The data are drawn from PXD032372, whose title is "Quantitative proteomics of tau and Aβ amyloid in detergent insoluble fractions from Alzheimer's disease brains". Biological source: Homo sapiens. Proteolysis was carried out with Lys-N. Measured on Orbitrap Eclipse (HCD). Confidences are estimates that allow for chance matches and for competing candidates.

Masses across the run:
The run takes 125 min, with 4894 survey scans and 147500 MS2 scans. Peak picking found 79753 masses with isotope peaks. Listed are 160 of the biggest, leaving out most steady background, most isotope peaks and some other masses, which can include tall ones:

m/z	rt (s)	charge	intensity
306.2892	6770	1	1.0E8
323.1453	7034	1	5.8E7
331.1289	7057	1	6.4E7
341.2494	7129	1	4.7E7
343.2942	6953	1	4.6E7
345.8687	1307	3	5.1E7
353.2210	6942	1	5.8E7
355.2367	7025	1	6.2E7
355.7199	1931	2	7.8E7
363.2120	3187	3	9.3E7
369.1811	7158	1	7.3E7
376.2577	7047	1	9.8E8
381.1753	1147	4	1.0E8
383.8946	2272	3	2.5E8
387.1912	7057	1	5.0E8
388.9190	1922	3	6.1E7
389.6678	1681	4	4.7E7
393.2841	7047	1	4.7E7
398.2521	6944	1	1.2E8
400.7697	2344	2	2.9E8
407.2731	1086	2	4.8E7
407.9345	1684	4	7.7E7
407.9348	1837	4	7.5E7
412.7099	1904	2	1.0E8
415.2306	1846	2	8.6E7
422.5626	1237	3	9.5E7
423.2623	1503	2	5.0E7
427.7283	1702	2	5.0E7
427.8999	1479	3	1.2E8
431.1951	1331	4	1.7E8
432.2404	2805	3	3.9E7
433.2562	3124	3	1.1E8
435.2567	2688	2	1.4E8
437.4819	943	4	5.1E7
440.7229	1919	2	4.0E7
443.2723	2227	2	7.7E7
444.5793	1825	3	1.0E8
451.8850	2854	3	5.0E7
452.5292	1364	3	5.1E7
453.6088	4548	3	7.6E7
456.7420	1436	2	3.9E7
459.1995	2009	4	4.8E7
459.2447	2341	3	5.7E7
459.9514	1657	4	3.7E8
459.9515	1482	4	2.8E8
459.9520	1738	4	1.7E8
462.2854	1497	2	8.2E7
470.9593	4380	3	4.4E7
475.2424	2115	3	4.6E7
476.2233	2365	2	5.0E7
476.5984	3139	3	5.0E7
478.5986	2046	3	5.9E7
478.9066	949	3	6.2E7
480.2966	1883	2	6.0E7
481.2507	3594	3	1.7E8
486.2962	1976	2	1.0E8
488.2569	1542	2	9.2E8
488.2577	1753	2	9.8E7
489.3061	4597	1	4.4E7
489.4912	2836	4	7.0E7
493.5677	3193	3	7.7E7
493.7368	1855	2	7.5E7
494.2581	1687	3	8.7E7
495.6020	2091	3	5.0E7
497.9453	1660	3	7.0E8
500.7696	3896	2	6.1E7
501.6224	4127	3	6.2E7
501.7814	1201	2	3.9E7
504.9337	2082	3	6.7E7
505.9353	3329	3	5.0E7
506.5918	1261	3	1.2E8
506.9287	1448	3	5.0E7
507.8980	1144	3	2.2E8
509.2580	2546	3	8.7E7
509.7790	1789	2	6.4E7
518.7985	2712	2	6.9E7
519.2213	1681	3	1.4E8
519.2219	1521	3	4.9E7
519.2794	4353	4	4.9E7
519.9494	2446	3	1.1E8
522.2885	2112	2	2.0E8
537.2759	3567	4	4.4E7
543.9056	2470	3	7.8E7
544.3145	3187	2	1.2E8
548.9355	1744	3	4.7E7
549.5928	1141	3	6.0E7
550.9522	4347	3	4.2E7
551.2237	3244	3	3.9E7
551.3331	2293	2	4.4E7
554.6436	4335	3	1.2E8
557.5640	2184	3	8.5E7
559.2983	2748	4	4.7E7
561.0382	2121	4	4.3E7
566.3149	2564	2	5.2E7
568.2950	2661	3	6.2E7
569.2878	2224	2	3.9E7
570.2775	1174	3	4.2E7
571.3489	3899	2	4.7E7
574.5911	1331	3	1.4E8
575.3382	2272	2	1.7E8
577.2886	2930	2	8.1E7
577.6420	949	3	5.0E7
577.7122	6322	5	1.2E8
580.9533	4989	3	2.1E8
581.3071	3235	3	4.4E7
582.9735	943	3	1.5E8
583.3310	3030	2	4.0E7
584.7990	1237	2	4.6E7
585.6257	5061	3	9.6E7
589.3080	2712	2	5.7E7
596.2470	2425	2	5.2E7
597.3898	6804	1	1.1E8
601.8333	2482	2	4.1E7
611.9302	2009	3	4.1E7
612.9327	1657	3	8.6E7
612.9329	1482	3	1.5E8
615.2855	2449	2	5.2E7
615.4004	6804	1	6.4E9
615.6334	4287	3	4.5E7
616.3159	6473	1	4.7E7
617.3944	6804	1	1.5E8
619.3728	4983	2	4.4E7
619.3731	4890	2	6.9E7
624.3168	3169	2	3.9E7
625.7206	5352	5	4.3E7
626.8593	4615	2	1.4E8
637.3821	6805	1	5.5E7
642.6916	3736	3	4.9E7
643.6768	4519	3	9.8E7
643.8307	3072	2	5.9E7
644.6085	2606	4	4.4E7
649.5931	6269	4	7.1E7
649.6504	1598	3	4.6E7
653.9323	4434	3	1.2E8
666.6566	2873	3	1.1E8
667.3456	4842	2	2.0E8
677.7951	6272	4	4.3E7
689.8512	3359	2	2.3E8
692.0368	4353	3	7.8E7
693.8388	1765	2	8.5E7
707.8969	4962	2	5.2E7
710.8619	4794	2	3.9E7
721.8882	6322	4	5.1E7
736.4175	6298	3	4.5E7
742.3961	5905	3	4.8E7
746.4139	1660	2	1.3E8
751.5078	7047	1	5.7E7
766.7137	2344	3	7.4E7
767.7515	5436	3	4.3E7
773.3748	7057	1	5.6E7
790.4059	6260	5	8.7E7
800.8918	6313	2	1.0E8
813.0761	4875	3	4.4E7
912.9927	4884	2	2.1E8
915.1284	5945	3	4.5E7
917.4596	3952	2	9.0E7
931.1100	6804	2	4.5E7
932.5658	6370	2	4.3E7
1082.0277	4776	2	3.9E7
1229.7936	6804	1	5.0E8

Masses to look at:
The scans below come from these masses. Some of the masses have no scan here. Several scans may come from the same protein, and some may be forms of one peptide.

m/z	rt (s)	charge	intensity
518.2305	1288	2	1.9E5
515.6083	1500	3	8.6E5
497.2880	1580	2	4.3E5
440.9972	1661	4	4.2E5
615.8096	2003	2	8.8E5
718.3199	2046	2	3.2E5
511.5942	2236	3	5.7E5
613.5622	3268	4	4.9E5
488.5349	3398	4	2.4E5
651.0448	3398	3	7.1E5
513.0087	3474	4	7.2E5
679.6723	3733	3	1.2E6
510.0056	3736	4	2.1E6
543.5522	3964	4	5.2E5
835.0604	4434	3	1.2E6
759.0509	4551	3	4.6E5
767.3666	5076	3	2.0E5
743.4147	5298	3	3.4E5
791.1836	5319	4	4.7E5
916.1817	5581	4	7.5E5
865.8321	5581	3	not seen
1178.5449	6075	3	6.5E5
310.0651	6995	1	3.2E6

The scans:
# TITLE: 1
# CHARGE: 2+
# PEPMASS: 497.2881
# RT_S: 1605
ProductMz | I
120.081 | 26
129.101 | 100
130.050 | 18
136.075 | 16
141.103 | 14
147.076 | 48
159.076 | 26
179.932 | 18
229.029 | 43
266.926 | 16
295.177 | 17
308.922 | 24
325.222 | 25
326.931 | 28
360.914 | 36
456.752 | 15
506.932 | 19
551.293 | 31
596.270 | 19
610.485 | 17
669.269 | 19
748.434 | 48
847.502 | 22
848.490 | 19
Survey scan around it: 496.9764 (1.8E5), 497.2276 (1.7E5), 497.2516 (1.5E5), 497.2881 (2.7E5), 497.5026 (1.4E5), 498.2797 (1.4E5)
Peak identities:
748.434  b7
147.076  y1
325.222  b3
847.502  b8
130.050  y1-NH3
Candidate: KPVPPTQVQ
Estimated confidence: 0.90

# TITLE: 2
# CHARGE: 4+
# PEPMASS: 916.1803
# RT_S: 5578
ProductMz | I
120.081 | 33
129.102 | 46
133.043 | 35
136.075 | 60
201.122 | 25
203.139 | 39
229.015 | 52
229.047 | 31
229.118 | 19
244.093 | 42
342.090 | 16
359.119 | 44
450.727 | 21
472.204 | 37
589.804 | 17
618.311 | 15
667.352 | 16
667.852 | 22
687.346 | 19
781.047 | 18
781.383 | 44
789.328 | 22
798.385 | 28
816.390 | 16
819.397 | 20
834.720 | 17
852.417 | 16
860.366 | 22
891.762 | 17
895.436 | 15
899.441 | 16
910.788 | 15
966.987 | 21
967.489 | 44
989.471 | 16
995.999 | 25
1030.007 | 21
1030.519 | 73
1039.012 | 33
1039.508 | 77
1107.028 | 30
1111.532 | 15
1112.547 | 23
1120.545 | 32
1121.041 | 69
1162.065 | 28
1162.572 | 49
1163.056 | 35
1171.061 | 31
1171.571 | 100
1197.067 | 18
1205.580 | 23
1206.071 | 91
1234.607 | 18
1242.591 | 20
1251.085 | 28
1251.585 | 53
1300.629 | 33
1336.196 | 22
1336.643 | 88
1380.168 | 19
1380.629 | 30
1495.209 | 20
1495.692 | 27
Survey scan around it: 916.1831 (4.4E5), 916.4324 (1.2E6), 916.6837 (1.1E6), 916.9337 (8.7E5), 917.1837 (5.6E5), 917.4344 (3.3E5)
Peak identities:
1039.508  b19²⁺ isotope
1121.041  b20²⁺ isotope
136.075  imm. Y
1251.585  b22²⁺ isotope
1162.572  b21-H2O²⁺ isotope
129.102  b2²⁺
967.489  b17²⁺ isotope
359.119  internal DQD
781.383  b21³⁺ isotope
203.139  y2
472.204  internal LDQD
133.043  imm. C(cam)
1039.012  b19²⁺
120.081  imm. F
1300.629  b23²⁺
1120.545  b20²⁺
1171.061  b21²⁺
1251.085  b22²⁺
1162.065  b21-H2O²⁺
667.852  b12²⁺ isotope
1030.007  b19-H2O²⁺
966.987  b17²⁺
781.047  b21³⁺
667.352  b12²⁺
899.441  b8-H2O
1111.532  b20-H2O²⁺
Candidate: KKEDDSLTIFGVAERDQGSYTC(cam)VASTELDQDLA
Estimated confidence: 0.90

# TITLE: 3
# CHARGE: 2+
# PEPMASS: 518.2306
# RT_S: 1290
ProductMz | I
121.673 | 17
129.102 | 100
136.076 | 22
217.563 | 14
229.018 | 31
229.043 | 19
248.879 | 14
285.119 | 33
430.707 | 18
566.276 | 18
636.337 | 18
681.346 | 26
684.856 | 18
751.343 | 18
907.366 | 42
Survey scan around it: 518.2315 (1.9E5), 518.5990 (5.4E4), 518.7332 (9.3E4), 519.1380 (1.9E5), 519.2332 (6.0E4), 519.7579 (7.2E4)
Peak identities:
907.366  y7
285.119  y2
136.076  imm. Y
751.343  b6
Candidate: KGIC(cam)EYHE
Estimated confidence: 0.90

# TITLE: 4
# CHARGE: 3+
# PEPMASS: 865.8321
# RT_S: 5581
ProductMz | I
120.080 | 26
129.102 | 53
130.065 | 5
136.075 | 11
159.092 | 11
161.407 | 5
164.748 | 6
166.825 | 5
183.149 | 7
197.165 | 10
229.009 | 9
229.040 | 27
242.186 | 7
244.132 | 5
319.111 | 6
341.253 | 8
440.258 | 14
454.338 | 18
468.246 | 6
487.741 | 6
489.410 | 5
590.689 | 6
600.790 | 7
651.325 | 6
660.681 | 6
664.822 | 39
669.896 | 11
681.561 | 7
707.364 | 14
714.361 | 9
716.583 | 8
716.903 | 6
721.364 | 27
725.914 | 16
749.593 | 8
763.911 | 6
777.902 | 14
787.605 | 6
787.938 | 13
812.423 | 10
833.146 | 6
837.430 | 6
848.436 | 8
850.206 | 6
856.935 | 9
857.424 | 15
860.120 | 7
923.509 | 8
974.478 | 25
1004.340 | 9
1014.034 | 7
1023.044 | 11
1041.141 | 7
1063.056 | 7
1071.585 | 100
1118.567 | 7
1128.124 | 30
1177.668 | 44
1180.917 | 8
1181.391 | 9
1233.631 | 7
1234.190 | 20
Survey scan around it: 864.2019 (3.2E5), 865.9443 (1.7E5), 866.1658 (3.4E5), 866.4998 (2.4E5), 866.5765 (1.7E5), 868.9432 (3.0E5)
Peak identities:
1071.585  y20²⁺
1177.668  y22²⁺
1128.124  y21²⁺
1234.190  y23²⁺
454.338  b4
440.258  y4
136.075  imm. Y
1023.044  y19²⁺
812.423  y8
341.253  b3
1063.056  y20-NH3²⁺
242.186  b2
1014.034  y19-H2O²⁺
Candidate: KLVLPSLISSRIYVVDVGSEPRAP
Estimated confidence: 0.90

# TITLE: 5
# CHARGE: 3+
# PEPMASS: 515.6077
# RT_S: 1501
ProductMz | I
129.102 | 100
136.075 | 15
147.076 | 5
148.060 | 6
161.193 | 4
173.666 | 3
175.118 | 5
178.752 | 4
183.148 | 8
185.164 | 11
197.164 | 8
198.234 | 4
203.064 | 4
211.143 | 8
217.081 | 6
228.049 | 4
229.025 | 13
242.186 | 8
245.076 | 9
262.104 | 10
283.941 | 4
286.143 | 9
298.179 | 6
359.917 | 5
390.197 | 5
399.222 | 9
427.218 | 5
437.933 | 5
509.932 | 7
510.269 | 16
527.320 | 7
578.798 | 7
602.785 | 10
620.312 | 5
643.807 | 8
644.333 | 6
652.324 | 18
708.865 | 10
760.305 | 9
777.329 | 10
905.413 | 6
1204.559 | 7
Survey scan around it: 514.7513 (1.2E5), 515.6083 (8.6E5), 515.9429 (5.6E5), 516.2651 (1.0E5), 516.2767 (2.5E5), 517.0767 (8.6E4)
Peak identities:
652.324  y11²⁺
777.329  y6
708.865  y12²⁺
602.785  y10²⁺
262.104  y2
245.076  y2-NH3
399.222  internal LVGE
760.305  y6-NH3
643.807  y11-NH3²⁺
242.186  b2
1204.559  y10
509.932  precursor-NH3³⁺
527.320  b5
905.413  y7
148.060  y1
390.197  y3
Candidate: KLVGEIKEEEKNE
Estimated confidence: 0.99

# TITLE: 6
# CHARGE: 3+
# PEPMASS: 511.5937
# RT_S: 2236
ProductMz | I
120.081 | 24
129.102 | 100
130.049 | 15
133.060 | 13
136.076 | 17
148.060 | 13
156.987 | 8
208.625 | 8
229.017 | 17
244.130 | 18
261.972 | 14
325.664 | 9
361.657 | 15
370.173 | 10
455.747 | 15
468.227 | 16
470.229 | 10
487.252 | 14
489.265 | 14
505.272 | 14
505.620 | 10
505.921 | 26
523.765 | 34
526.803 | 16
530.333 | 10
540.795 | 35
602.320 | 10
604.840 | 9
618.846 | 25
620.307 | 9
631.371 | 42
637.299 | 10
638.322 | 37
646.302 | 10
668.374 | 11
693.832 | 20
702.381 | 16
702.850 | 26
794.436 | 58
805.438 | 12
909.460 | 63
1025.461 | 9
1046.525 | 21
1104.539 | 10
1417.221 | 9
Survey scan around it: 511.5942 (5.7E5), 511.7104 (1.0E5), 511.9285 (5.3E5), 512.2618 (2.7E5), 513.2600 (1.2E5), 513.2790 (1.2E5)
Peak identities:
909.460  y7
794.436  y6
631.371  y5
638.322  y11²⁺
523.765  y8²⁺
702.850  y12²⁺
505.921  precursor-NH3³⁺
1046.525  y8
693.832  y12-H2O²⁺
244.130  b5²⁺
136.076  imm. Y
361.657  b7-NH3²⁺
487.252  b5
530.333  y4
370.173  b7²⁺
470.229  b5-NH3
Candidate: KESAAHDYTLREL
Estimated confidence: 0.99

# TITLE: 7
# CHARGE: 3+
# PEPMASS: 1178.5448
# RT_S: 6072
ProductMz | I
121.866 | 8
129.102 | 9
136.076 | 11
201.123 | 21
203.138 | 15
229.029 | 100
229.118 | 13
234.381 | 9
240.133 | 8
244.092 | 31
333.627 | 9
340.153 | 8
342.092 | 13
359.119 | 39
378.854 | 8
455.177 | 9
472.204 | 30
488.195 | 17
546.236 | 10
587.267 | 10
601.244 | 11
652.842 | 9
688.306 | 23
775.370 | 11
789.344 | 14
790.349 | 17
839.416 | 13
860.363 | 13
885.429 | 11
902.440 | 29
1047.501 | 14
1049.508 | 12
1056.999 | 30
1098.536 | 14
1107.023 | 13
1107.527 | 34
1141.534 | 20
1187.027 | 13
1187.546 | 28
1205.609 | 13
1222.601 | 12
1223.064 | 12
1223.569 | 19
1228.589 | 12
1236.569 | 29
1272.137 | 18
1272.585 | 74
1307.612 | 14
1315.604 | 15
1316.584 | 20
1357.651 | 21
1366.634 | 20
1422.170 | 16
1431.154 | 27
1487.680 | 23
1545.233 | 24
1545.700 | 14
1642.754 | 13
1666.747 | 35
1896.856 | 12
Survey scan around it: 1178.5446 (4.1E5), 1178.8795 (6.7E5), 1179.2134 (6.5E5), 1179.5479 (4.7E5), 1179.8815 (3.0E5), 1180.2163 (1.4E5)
Against scan 2, the neutral mass is about 128.08 Da lighter. Shared peaks include scan 2's y2. Shifted by that mass, divided by the ion's charge: that scan's b21²⁺ to 1107.023 (b20²⁺ here), b22²⁺ to 1187.027 (b21²⁺ here), b23²⁺ to 1236.569 (b22²⁺ here).
Peak identities:
359.119  internal DQD
472.204  internal LDQD
1236.569  b22²⁺
902.440  b8
688.306  b6
1316.584  y24²⁺
488.195  b4
1315.604  b24²⁺
203.138  y2
789.344  b7
1047.501  b19-H2O²⁺
1187.027  b21²⁺
1205.609  b11
1107.023  b20²⁺
1049.508  b9
885.429  b8-NH3
136.076  imm. Y
240.133  b2-H2O
Candidate: KEDDSLTIFGVAERDQGSYTC(cam)VASTELDQDLA
Estimated confidence: 0.90

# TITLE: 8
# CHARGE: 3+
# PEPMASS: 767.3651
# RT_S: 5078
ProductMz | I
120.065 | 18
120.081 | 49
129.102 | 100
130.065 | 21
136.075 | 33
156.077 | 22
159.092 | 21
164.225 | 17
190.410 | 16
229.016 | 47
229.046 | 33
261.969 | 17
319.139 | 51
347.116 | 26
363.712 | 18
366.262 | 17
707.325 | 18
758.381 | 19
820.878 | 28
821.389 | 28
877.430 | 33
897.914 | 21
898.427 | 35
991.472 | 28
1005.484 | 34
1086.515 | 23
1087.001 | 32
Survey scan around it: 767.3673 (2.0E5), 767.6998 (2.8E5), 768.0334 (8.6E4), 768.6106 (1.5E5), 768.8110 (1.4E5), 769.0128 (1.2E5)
Peak identities:
319.139  y2
120.081  imm. F
136.075  imm. Y
877.430  b16²⁺
820.878  b15²⁺
991.472  b18²⁺
897.914  y16²⁺
Candidate: KYDVGGGERFDSLTDLVEHY
Estimated confidence: 0.90

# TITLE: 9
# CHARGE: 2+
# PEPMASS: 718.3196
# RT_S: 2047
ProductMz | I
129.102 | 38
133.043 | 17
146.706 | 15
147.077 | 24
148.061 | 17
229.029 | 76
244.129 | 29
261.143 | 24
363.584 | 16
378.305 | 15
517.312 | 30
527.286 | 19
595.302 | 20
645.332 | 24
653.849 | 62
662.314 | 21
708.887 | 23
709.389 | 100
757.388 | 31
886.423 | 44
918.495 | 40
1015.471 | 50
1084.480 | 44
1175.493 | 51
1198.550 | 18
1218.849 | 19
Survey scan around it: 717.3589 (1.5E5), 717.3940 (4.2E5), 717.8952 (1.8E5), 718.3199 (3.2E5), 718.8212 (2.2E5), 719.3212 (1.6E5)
Peak identities:
1175.493  b10
1015.471  b9
886.423  b8
757.388  b7
261.143  y2
527.286  b5
148.061  y1
133.043  imm. C(cam)
Candidate: KGQNVTEEEC(cam)LE
Estimated confidence: 0.99

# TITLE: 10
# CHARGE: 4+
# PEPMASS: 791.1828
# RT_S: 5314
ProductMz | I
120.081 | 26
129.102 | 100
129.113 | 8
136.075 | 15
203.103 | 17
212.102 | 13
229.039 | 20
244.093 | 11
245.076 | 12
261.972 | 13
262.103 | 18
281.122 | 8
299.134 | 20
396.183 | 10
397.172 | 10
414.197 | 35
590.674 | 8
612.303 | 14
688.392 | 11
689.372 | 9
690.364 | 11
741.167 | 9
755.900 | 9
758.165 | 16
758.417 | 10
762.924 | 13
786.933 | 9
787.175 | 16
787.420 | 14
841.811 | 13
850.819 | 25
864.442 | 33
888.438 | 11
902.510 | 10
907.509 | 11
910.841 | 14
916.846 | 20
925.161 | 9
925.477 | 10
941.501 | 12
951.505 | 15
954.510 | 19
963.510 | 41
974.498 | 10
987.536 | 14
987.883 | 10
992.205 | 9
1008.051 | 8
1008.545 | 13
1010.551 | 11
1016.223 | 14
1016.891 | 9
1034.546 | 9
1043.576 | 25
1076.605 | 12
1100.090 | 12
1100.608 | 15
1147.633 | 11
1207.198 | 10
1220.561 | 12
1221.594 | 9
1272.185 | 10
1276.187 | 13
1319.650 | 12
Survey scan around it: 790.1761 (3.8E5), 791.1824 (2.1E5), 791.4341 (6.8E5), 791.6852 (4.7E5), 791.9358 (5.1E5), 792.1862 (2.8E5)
Peak identities:
963.510  b9
414.197  y4
864.442  b8
120.081  imm. F
1043.576  y19²⁺
850.819  b23³⁺
916.846  b25³⁺
299.134  y3-H2O
203.103  y2
951.505  y17²⁺
1016.223  b28³⁺
612.303  y6
212.102  internal PN
1008.545  y18²⁺ isotope
1076.605  b10
1100.090  y20²⁺
245.076  internal ED
1147.633  b11
396.183  y4-H2O
397.172  y4-NH3
1272.185  y24²⁺
1207.198  b22²⁺
1034.546  y19-H2O²⁺
786.933  precursor-NH3⁴⁺
925.161  y26³⁺
129.113  imm. R
1008.051  y18²⁺
Candidate: KLFTESTGVLALEDKELGRVILHPTPNSP
Estimated confidence: 0.90

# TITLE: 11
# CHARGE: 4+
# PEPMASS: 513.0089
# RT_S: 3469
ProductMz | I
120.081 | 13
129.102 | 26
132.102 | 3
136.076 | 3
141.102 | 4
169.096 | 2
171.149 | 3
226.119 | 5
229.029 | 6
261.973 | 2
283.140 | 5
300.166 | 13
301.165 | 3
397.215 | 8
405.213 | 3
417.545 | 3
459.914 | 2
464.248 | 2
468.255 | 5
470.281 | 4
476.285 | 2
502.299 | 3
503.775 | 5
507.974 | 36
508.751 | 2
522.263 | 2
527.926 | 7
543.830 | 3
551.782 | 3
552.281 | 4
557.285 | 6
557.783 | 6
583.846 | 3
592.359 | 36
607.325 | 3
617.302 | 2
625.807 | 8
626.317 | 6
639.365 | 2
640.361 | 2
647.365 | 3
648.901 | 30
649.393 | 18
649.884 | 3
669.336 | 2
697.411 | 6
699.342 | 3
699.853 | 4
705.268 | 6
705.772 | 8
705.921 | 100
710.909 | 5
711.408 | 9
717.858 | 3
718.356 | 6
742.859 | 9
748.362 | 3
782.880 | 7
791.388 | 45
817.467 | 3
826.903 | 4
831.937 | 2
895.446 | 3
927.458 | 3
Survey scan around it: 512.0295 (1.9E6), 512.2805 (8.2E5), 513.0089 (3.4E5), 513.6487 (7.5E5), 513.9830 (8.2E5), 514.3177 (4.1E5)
Peak identities:
791.388  y12²⁺
120.081  imm. F
300.166  b3
742.859  y11²⁺
397.215  b4
625.807  y9²⁺
527.926  y12³⁺
782.880  y12-NH3²⁺
557.285  y8²⁺
557.783  y8²⁺ isotope
226.119  b5-NH3²⁺
283.140  b3-NH3
468.255  b5
826.903  y13²⁺
417.545  y9³⁺
405.213  y6-NH3²⁺
699.342  y10²⁺
508.751  precursor-NH3⁴⁺
169.096  b2-NH3
464.248  y7²⁺
617.302  y9-NH3²⁺
Candidate: KGNPAPSFHWTRNSRFF
Estimated confidence: 0.99

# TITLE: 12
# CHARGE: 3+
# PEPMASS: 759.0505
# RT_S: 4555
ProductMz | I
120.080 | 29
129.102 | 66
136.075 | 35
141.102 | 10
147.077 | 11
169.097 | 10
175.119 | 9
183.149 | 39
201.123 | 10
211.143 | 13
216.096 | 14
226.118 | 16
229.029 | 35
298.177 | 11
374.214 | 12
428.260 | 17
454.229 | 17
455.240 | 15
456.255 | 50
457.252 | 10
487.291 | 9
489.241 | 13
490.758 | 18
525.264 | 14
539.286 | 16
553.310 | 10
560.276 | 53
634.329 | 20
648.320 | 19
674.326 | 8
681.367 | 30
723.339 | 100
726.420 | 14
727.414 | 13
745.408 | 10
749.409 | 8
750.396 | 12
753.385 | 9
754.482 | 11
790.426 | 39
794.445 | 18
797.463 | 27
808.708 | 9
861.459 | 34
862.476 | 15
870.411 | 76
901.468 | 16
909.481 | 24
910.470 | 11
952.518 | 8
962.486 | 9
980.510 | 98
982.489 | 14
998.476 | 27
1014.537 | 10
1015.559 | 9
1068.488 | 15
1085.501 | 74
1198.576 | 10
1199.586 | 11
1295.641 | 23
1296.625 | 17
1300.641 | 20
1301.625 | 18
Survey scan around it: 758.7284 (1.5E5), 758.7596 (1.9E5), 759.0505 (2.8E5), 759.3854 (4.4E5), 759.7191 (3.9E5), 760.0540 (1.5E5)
Peak identities:
723.339  y6
980.510  b10
870.411  y7
1085.501  y9
560.276  y5
456.255  b5
183.149  internal PI-CO
136.075  imm. Y
681.367  b7
120.080  imm. F
998.476  y8
909.481  b9
1295.641  y11
648.320  y11²⁺
490.758  b10²⁺
794.445  b8
428.260  a5
454.229  internal PQLD
226.118  b3-NH3
539.286  b11²⁺
455.240  b9²⁺
1068.488  y9-NH3
216.096  internal SQ
525.264  internal PQLDA
489.241  y4
211.143  internal PI
374.214  y3
1199.586  y10 isotope
147.077  y1
298.177  internal PIS
910.470  y16²⁺
201.123  internal IS
169.097  b2-NH3
1198.576  y10
553.310  b6
753.385  precursor-NH3³⁺
962.486  b10-H2O
952.518  a10
Candidate: KGGNVPQLDAPISQFYADRAQ
Estimated confidence: 0.99
Probable second peptide in the scan: KVIESTQDLGNDLAGVM(ox)ALQR [z=3] - y1 175.119, y5 634.329, y7 790.426, y8 861.459, b12 1300.641

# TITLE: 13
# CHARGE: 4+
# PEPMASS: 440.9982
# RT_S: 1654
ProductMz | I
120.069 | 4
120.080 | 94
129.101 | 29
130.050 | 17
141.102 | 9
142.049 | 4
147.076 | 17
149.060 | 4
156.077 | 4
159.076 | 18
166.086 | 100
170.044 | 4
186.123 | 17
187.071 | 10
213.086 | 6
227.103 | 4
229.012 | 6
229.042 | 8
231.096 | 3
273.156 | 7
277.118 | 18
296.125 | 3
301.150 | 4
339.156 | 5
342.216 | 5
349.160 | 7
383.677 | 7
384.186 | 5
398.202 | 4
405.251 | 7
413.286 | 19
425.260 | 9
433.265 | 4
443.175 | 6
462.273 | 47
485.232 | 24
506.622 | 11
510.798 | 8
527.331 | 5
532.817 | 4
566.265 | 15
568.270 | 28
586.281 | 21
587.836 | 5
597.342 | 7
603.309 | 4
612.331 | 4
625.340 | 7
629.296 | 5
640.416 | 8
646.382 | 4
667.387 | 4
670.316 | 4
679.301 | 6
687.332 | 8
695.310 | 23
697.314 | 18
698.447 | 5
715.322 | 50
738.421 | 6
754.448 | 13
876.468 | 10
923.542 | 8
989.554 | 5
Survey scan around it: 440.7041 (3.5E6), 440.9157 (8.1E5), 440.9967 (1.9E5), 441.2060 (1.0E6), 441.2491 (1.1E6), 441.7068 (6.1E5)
Peak identities:
506.622  y13³⁺
425.260  y3
738.421  y6
989.554  y9-H2O
156.077  y1
667.387  y5
227.103  b2-NH3
646.382  y11²⁺
Candidate: KDPEKRPTAAELLRH
Estimated confidence: 0.90

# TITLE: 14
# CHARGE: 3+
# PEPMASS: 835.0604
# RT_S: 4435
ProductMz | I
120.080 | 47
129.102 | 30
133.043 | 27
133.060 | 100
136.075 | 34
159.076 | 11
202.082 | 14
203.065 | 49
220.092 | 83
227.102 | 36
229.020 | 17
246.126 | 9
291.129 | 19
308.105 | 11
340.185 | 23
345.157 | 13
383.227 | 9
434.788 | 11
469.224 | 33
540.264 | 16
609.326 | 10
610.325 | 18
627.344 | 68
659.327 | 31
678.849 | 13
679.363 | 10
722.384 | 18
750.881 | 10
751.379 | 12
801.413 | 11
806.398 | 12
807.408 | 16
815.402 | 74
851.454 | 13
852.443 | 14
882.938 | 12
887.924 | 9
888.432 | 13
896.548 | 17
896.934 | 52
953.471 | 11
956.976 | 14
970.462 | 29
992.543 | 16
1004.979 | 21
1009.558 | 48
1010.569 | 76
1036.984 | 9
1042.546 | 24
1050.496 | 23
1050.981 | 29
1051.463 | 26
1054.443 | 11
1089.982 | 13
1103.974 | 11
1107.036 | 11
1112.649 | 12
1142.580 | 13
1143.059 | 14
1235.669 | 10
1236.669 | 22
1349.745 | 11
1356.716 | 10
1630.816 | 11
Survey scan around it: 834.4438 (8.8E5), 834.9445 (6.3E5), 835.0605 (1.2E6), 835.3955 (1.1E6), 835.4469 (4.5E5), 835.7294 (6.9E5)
Peak identities:
133.060  y1
220.092  y2
815.402  b15²⁺
896.934  b16²⁺
203.065  y2-NH3
120.080  imm. F
136.075  imm. Y
970.462  b17²⁺
133.043  imm. C(cam)
1050.496  b18²⁺
291.129  y3
722.384  b13²⁺
202.082  y2-H2O
678.849  b12²⁺
888.432  b16-NH3²⁺
345.157  internal C(cam)LA
806.398  b15-H2O²⁺
751.379  b14²⁺ isotope
1112.649  b10
159.076  internal AS
308.105  internal FC(cam)
1107.036  b19²⁺
750.881  b14²⁺
1356.716  b12
887.924  b16-H2O²⁺
Candidate: KALRITNVSEEDSGEYFC(cam)LASN
Estimated confidence: 0.99

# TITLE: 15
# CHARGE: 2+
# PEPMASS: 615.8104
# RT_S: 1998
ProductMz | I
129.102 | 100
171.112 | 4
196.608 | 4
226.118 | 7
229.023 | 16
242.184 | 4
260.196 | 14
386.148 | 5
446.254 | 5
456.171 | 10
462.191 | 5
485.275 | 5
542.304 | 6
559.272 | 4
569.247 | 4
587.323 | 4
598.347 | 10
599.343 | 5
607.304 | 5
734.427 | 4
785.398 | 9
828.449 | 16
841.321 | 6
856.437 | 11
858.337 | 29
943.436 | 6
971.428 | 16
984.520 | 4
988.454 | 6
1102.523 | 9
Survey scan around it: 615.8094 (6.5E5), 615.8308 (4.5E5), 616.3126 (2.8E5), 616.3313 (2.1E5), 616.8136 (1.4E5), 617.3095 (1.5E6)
Peak identities:
858.337  b7
828.449  y7
971.428  b8
260.196  y2
456.171  internal PDQD
1102.523  y9
226.118  b2-NH3
841.321  b7-NH3
943.436  a8
386.148  b3-NH3
599.343  y5-NH3
607.304  precursor-NH3²⁺
485.275  internal QDLK
Candidate: KNC(cam)PDQDLKI
Estimated confidence: 0.90

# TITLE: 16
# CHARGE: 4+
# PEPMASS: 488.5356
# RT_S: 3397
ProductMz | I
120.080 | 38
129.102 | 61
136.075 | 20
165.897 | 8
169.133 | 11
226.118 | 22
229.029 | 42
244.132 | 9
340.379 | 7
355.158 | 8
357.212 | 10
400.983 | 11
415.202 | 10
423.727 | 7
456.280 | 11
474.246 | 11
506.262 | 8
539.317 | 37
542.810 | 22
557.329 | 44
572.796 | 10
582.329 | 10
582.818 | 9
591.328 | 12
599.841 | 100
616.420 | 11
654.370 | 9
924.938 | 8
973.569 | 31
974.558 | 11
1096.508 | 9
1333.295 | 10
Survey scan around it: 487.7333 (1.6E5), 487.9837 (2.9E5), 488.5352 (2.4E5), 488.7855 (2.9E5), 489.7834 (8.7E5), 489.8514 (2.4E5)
Peak identities:
599.841  y10²⁺
557.329  b5
539.317  b5-H2O
973.569  y8
542.810  y9-NH3²⁺
226.118  b2-H2O
591.328  y10-NH3²⁺
616.420  y5
456.280  b4
357.212  b3
244.132  b2
654.370  b6
355.158  internal PQE
Candidate: KDIVTPVPQEEVKTVIR
Estimated confidence: 0.99

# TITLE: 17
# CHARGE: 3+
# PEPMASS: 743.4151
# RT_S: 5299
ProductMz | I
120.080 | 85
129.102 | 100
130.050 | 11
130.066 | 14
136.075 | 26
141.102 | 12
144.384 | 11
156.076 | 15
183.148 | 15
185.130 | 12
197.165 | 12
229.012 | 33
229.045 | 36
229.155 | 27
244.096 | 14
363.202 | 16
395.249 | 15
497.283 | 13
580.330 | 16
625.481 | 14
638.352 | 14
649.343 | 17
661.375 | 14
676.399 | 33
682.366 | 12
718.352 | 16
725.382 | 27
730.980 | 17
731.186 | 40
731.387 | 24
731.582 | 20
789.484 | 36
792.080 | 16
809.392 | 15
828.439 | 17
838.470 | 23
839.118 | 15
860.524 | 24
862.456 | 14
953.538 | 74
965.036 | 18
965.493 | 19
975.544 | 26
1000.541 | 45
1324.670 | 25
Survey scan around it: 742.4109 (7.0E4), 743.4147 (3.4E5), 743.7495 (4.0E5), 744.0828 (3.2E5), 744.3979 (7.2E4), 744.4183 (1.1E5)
Peak identities:
953.538  y9
1000.541  b19²⁺
789.484  b7
676.399  b6
229.155  y2
975.544  b9
136.075  imm. Y
860.524  b8
838.470  y8-H2O
965.036  b18²⁺
363.202  b3
395.249  b7²⁺
638.352  b12²⁺
Candidate: KAYLTVLADQATPTN(deam)RLAALP
Estimated confidence: 0.80
Also possible: something unlisted (0.20)

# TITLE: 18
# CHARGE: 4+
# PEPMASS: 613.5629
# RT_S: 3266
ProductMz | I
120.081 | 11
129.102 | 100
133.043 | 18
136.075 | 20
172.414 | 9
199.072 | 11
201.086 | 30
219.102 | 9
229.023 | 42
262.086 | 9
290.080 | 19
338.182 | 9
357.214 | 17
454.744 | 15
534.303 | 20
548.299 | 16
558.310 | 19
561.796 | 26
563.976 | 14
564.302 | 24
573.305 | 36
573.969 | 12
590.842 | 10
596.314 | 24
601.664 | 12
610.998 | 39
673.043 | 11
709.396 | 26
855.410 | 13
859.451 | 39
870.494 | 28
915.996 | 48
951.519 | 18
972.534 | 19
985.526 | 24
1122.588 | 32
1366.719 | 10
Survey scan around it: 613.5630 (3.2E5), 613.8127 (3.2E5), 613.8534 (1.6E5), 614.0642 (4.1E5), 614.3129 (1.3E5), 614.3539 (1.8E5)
Peak identities:
915.996  b16²⁺
859.451  b15²⁺
610.998  b16³⁺
573.305  b15³⁺
1122.588  b10
201.086  y2-H2O
709.396  internal PRDNIL
561.796  b10²⁺
596.314  internal PRDNI
972.534  b17²⁺
133.043  imm. C(cam)
454.744  b8²⁺
120.081  b2-H2O²⁺
219.102  y2
Candidate: KQSAKDHIVDPRDNILIEC(cam)EA
Estimated confidence: 0.90

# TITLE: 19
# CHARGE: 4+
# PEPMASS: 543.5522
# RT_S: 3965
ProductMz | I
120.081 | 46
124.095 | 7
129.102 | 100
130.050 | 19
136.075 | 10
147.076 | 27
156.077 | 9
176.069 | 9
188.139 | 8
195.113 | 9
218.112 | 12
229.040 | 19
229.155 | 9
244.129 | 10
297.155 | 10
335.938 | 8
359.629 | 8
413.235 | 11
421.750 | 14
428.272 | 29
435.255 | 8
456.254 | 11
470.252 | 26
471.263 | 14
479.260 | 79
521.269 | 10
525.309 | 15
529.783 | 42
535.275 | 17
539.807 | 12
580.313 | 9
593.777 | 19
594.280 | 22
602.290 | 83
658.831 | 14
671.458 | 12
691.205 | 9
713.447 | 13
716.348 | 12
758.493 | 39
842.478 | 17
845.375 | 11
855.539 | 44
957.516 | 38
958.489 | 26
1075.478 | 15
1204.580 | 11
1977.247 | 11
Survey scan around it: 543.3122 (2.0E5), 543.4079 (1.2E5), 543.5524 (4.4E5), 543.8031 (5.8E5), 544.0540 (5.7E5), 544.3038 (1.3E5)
Peak identities:
129.102  y1-H2O
602.290  b10²⁺
120.081  imm. F
855.539  y8
758.493  y7
957.516  y17²⁺
428.272  y8²⁺
594.280  b10-NH3²⁺ isotope
593.777  b10-NH3²⁺
525.309  internal PSALR
658.831  b11²⁺
671.458  y6
Candidate: KEQRLNFGDDIPSALRIAK
Estimated confidence: 0.90

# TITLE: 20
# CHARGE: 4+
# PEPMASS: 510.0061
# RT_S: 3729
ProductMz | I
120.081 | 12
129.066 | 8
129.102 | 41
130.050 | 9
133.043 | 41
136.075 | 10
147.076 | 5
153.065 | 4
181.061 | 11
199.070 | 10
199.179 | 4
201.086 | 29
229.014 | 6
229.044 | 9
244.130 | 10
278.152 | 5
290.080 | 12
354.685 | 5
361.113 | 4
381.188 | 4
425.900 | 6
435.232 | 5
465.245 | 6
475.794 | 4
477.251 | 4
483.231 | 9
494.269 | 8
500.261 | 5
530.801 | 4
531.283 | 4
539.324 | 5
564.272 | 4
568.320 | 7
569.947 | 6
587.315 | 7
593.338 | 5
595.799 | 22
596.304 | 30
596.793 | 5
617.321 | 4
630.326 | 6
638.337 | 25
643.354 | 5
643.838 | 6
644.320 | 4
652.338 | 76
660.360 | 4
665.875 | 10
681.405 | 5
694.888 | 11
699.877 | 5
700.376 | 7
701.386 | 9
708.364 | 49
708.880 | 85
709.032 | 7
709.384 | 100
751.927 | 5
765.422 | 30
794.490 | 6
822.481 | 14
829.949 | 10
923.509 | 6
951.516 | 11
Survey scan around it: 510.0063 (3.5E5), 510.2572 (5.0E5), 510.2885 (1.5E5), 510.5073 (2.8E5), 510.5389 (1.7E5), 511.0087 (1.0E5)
Relative to scan 18, the neutral mass is about 414.23 Da lighter. Moved by the same mass, divided by the ion's charge: scan 18's b10 to 708.364 (b6 here), b10²⁺ to 354.685 (b6²⁺ here), b15²⁺ to 652.338 (b11²⁺ here), b15³⁺ to 435.232 (b11³⁺ here), b16²⁺ to 708.880 (b12²⁺ here).
Peak identities:
709.384  b12²⁺ isotope
708.880  b12²⁺
652.338  b11²⁺
708.364  b6
133.043  imm. C(cam)
596.304  b10²⁺ isotope
765.422  b13²⁺
201.086  y2-H2O
595.799  b10²⁺
290.080  internal EC(cam)
829.949  b14²⁺
244.130  b2
483.231  internal PRDN
494.269  b4
700.376  b12-NH3²⁺
465.245  internal DHIV
435.232  b11³⁺
593.338  b5
699.877  b12-H2O²⁺
354.685  b6²⁺
381.188  b3
477.251  b4-NH3
361.113  y3-H2O
Candidate: KDHIVDPRDNILIEC(cam)EA
Estimated confidence: 0.99

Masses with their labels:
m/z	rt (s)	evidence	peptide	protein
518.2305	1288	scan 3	KGIC(cam)EYHE	SUGT1
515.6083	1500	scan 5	KLVGEIKEEEKNE	SUGT1
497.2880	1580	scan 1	KPVPPTQVQ	CADPS
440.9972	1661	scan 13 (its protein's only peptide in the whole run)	KDPEKRPTAAELLRH	OXSR1 (rests on one peptide)
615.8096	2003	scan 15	KNC(cam)PDQDLKI	CADPS
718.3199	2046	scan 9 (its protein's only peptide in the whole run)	KGQNVTEEEC(cam)LE	GLTP (rests on one peptide)
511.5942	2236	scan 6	KESAAHDYTLREL	PTPN11
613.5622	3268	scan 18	KQSAKDHIVDPRDNILIEC(cam)EA	NFASC
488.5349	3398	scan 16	KDIVTPVPQEEVKTVIR	CADPS
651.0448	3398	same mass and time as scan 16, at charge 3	KDIVTPVPQEEVKTVIR	CADPS
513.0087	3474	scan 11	KGNPAPSFHWTRNSRFF	NFASC
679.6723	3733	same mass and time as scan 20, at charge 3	KDHIVDPRDNILIEC(cam)EA	NFASC
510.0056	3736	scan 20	KDHIVDPRDNILIEC(cam)EA	NFASC
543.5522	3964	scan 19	KEQRLNFGDDIPSALRIAK	STUB1
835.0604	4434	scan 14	KALRITNVSEEDSGEYFC(cam)LASN	NFASC
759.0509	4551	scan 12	KGGNVPQLDAPISQFYADRAQ	CADPS
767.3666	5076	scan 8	KYDVGGGERFDSLTDLVEHY	PTPN11
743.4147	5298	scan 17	KAYLTVLADQATPTN(deam)RLAALP (uncertain)	NFASC, if the peptide is right
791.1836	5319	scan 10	KLFTESTGVLALEDKELGRVILHPTPNSP	CADPS
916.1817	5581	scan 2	KKEDDSLTIFGVAERDQGSYTC(cam)VASTELDQDLA	NFASC
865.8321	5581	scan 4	KLVLPSLISSRIYVVDVGSEPRAP	SELENBP1
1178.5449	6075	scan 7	KEDDSLTIFGVAERDQGSYTC(cam)VASTELDQDLA	NFASC
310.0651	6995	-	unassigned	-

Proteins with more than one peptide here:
- Scans 1, 10, 12, 15 and 16: 5 peptides of Calcium-dependent secretion activator 1 (CADPS, Q9ULU8). These scans cover residues 461-489, 501-510, 628-636, 641-661 and 823-839 of its 1353 residues.
- Scans 2, 7, 11, 14, 18 and 20: 6 peptides of Neurofascin (NFASC, O94856). These scans cover residues 45-82, 299-320 and 571-603 of its 1347 residues. Scan 17 may belong here too.
- Scans 3 and 5: 2 peptides of Protein SGT1 homolog (SUGT1, Q9Y2Z0). These scans cover residues 85-92 and 289-301 of its 365 residues.
- Scans 6 and 8: 2 peptides of Tyrosine-protein phosphatase non-receptor type 11 (PTPN11, Q06124). These scans cover residues 178-197 and 389-401 of its 593 residues.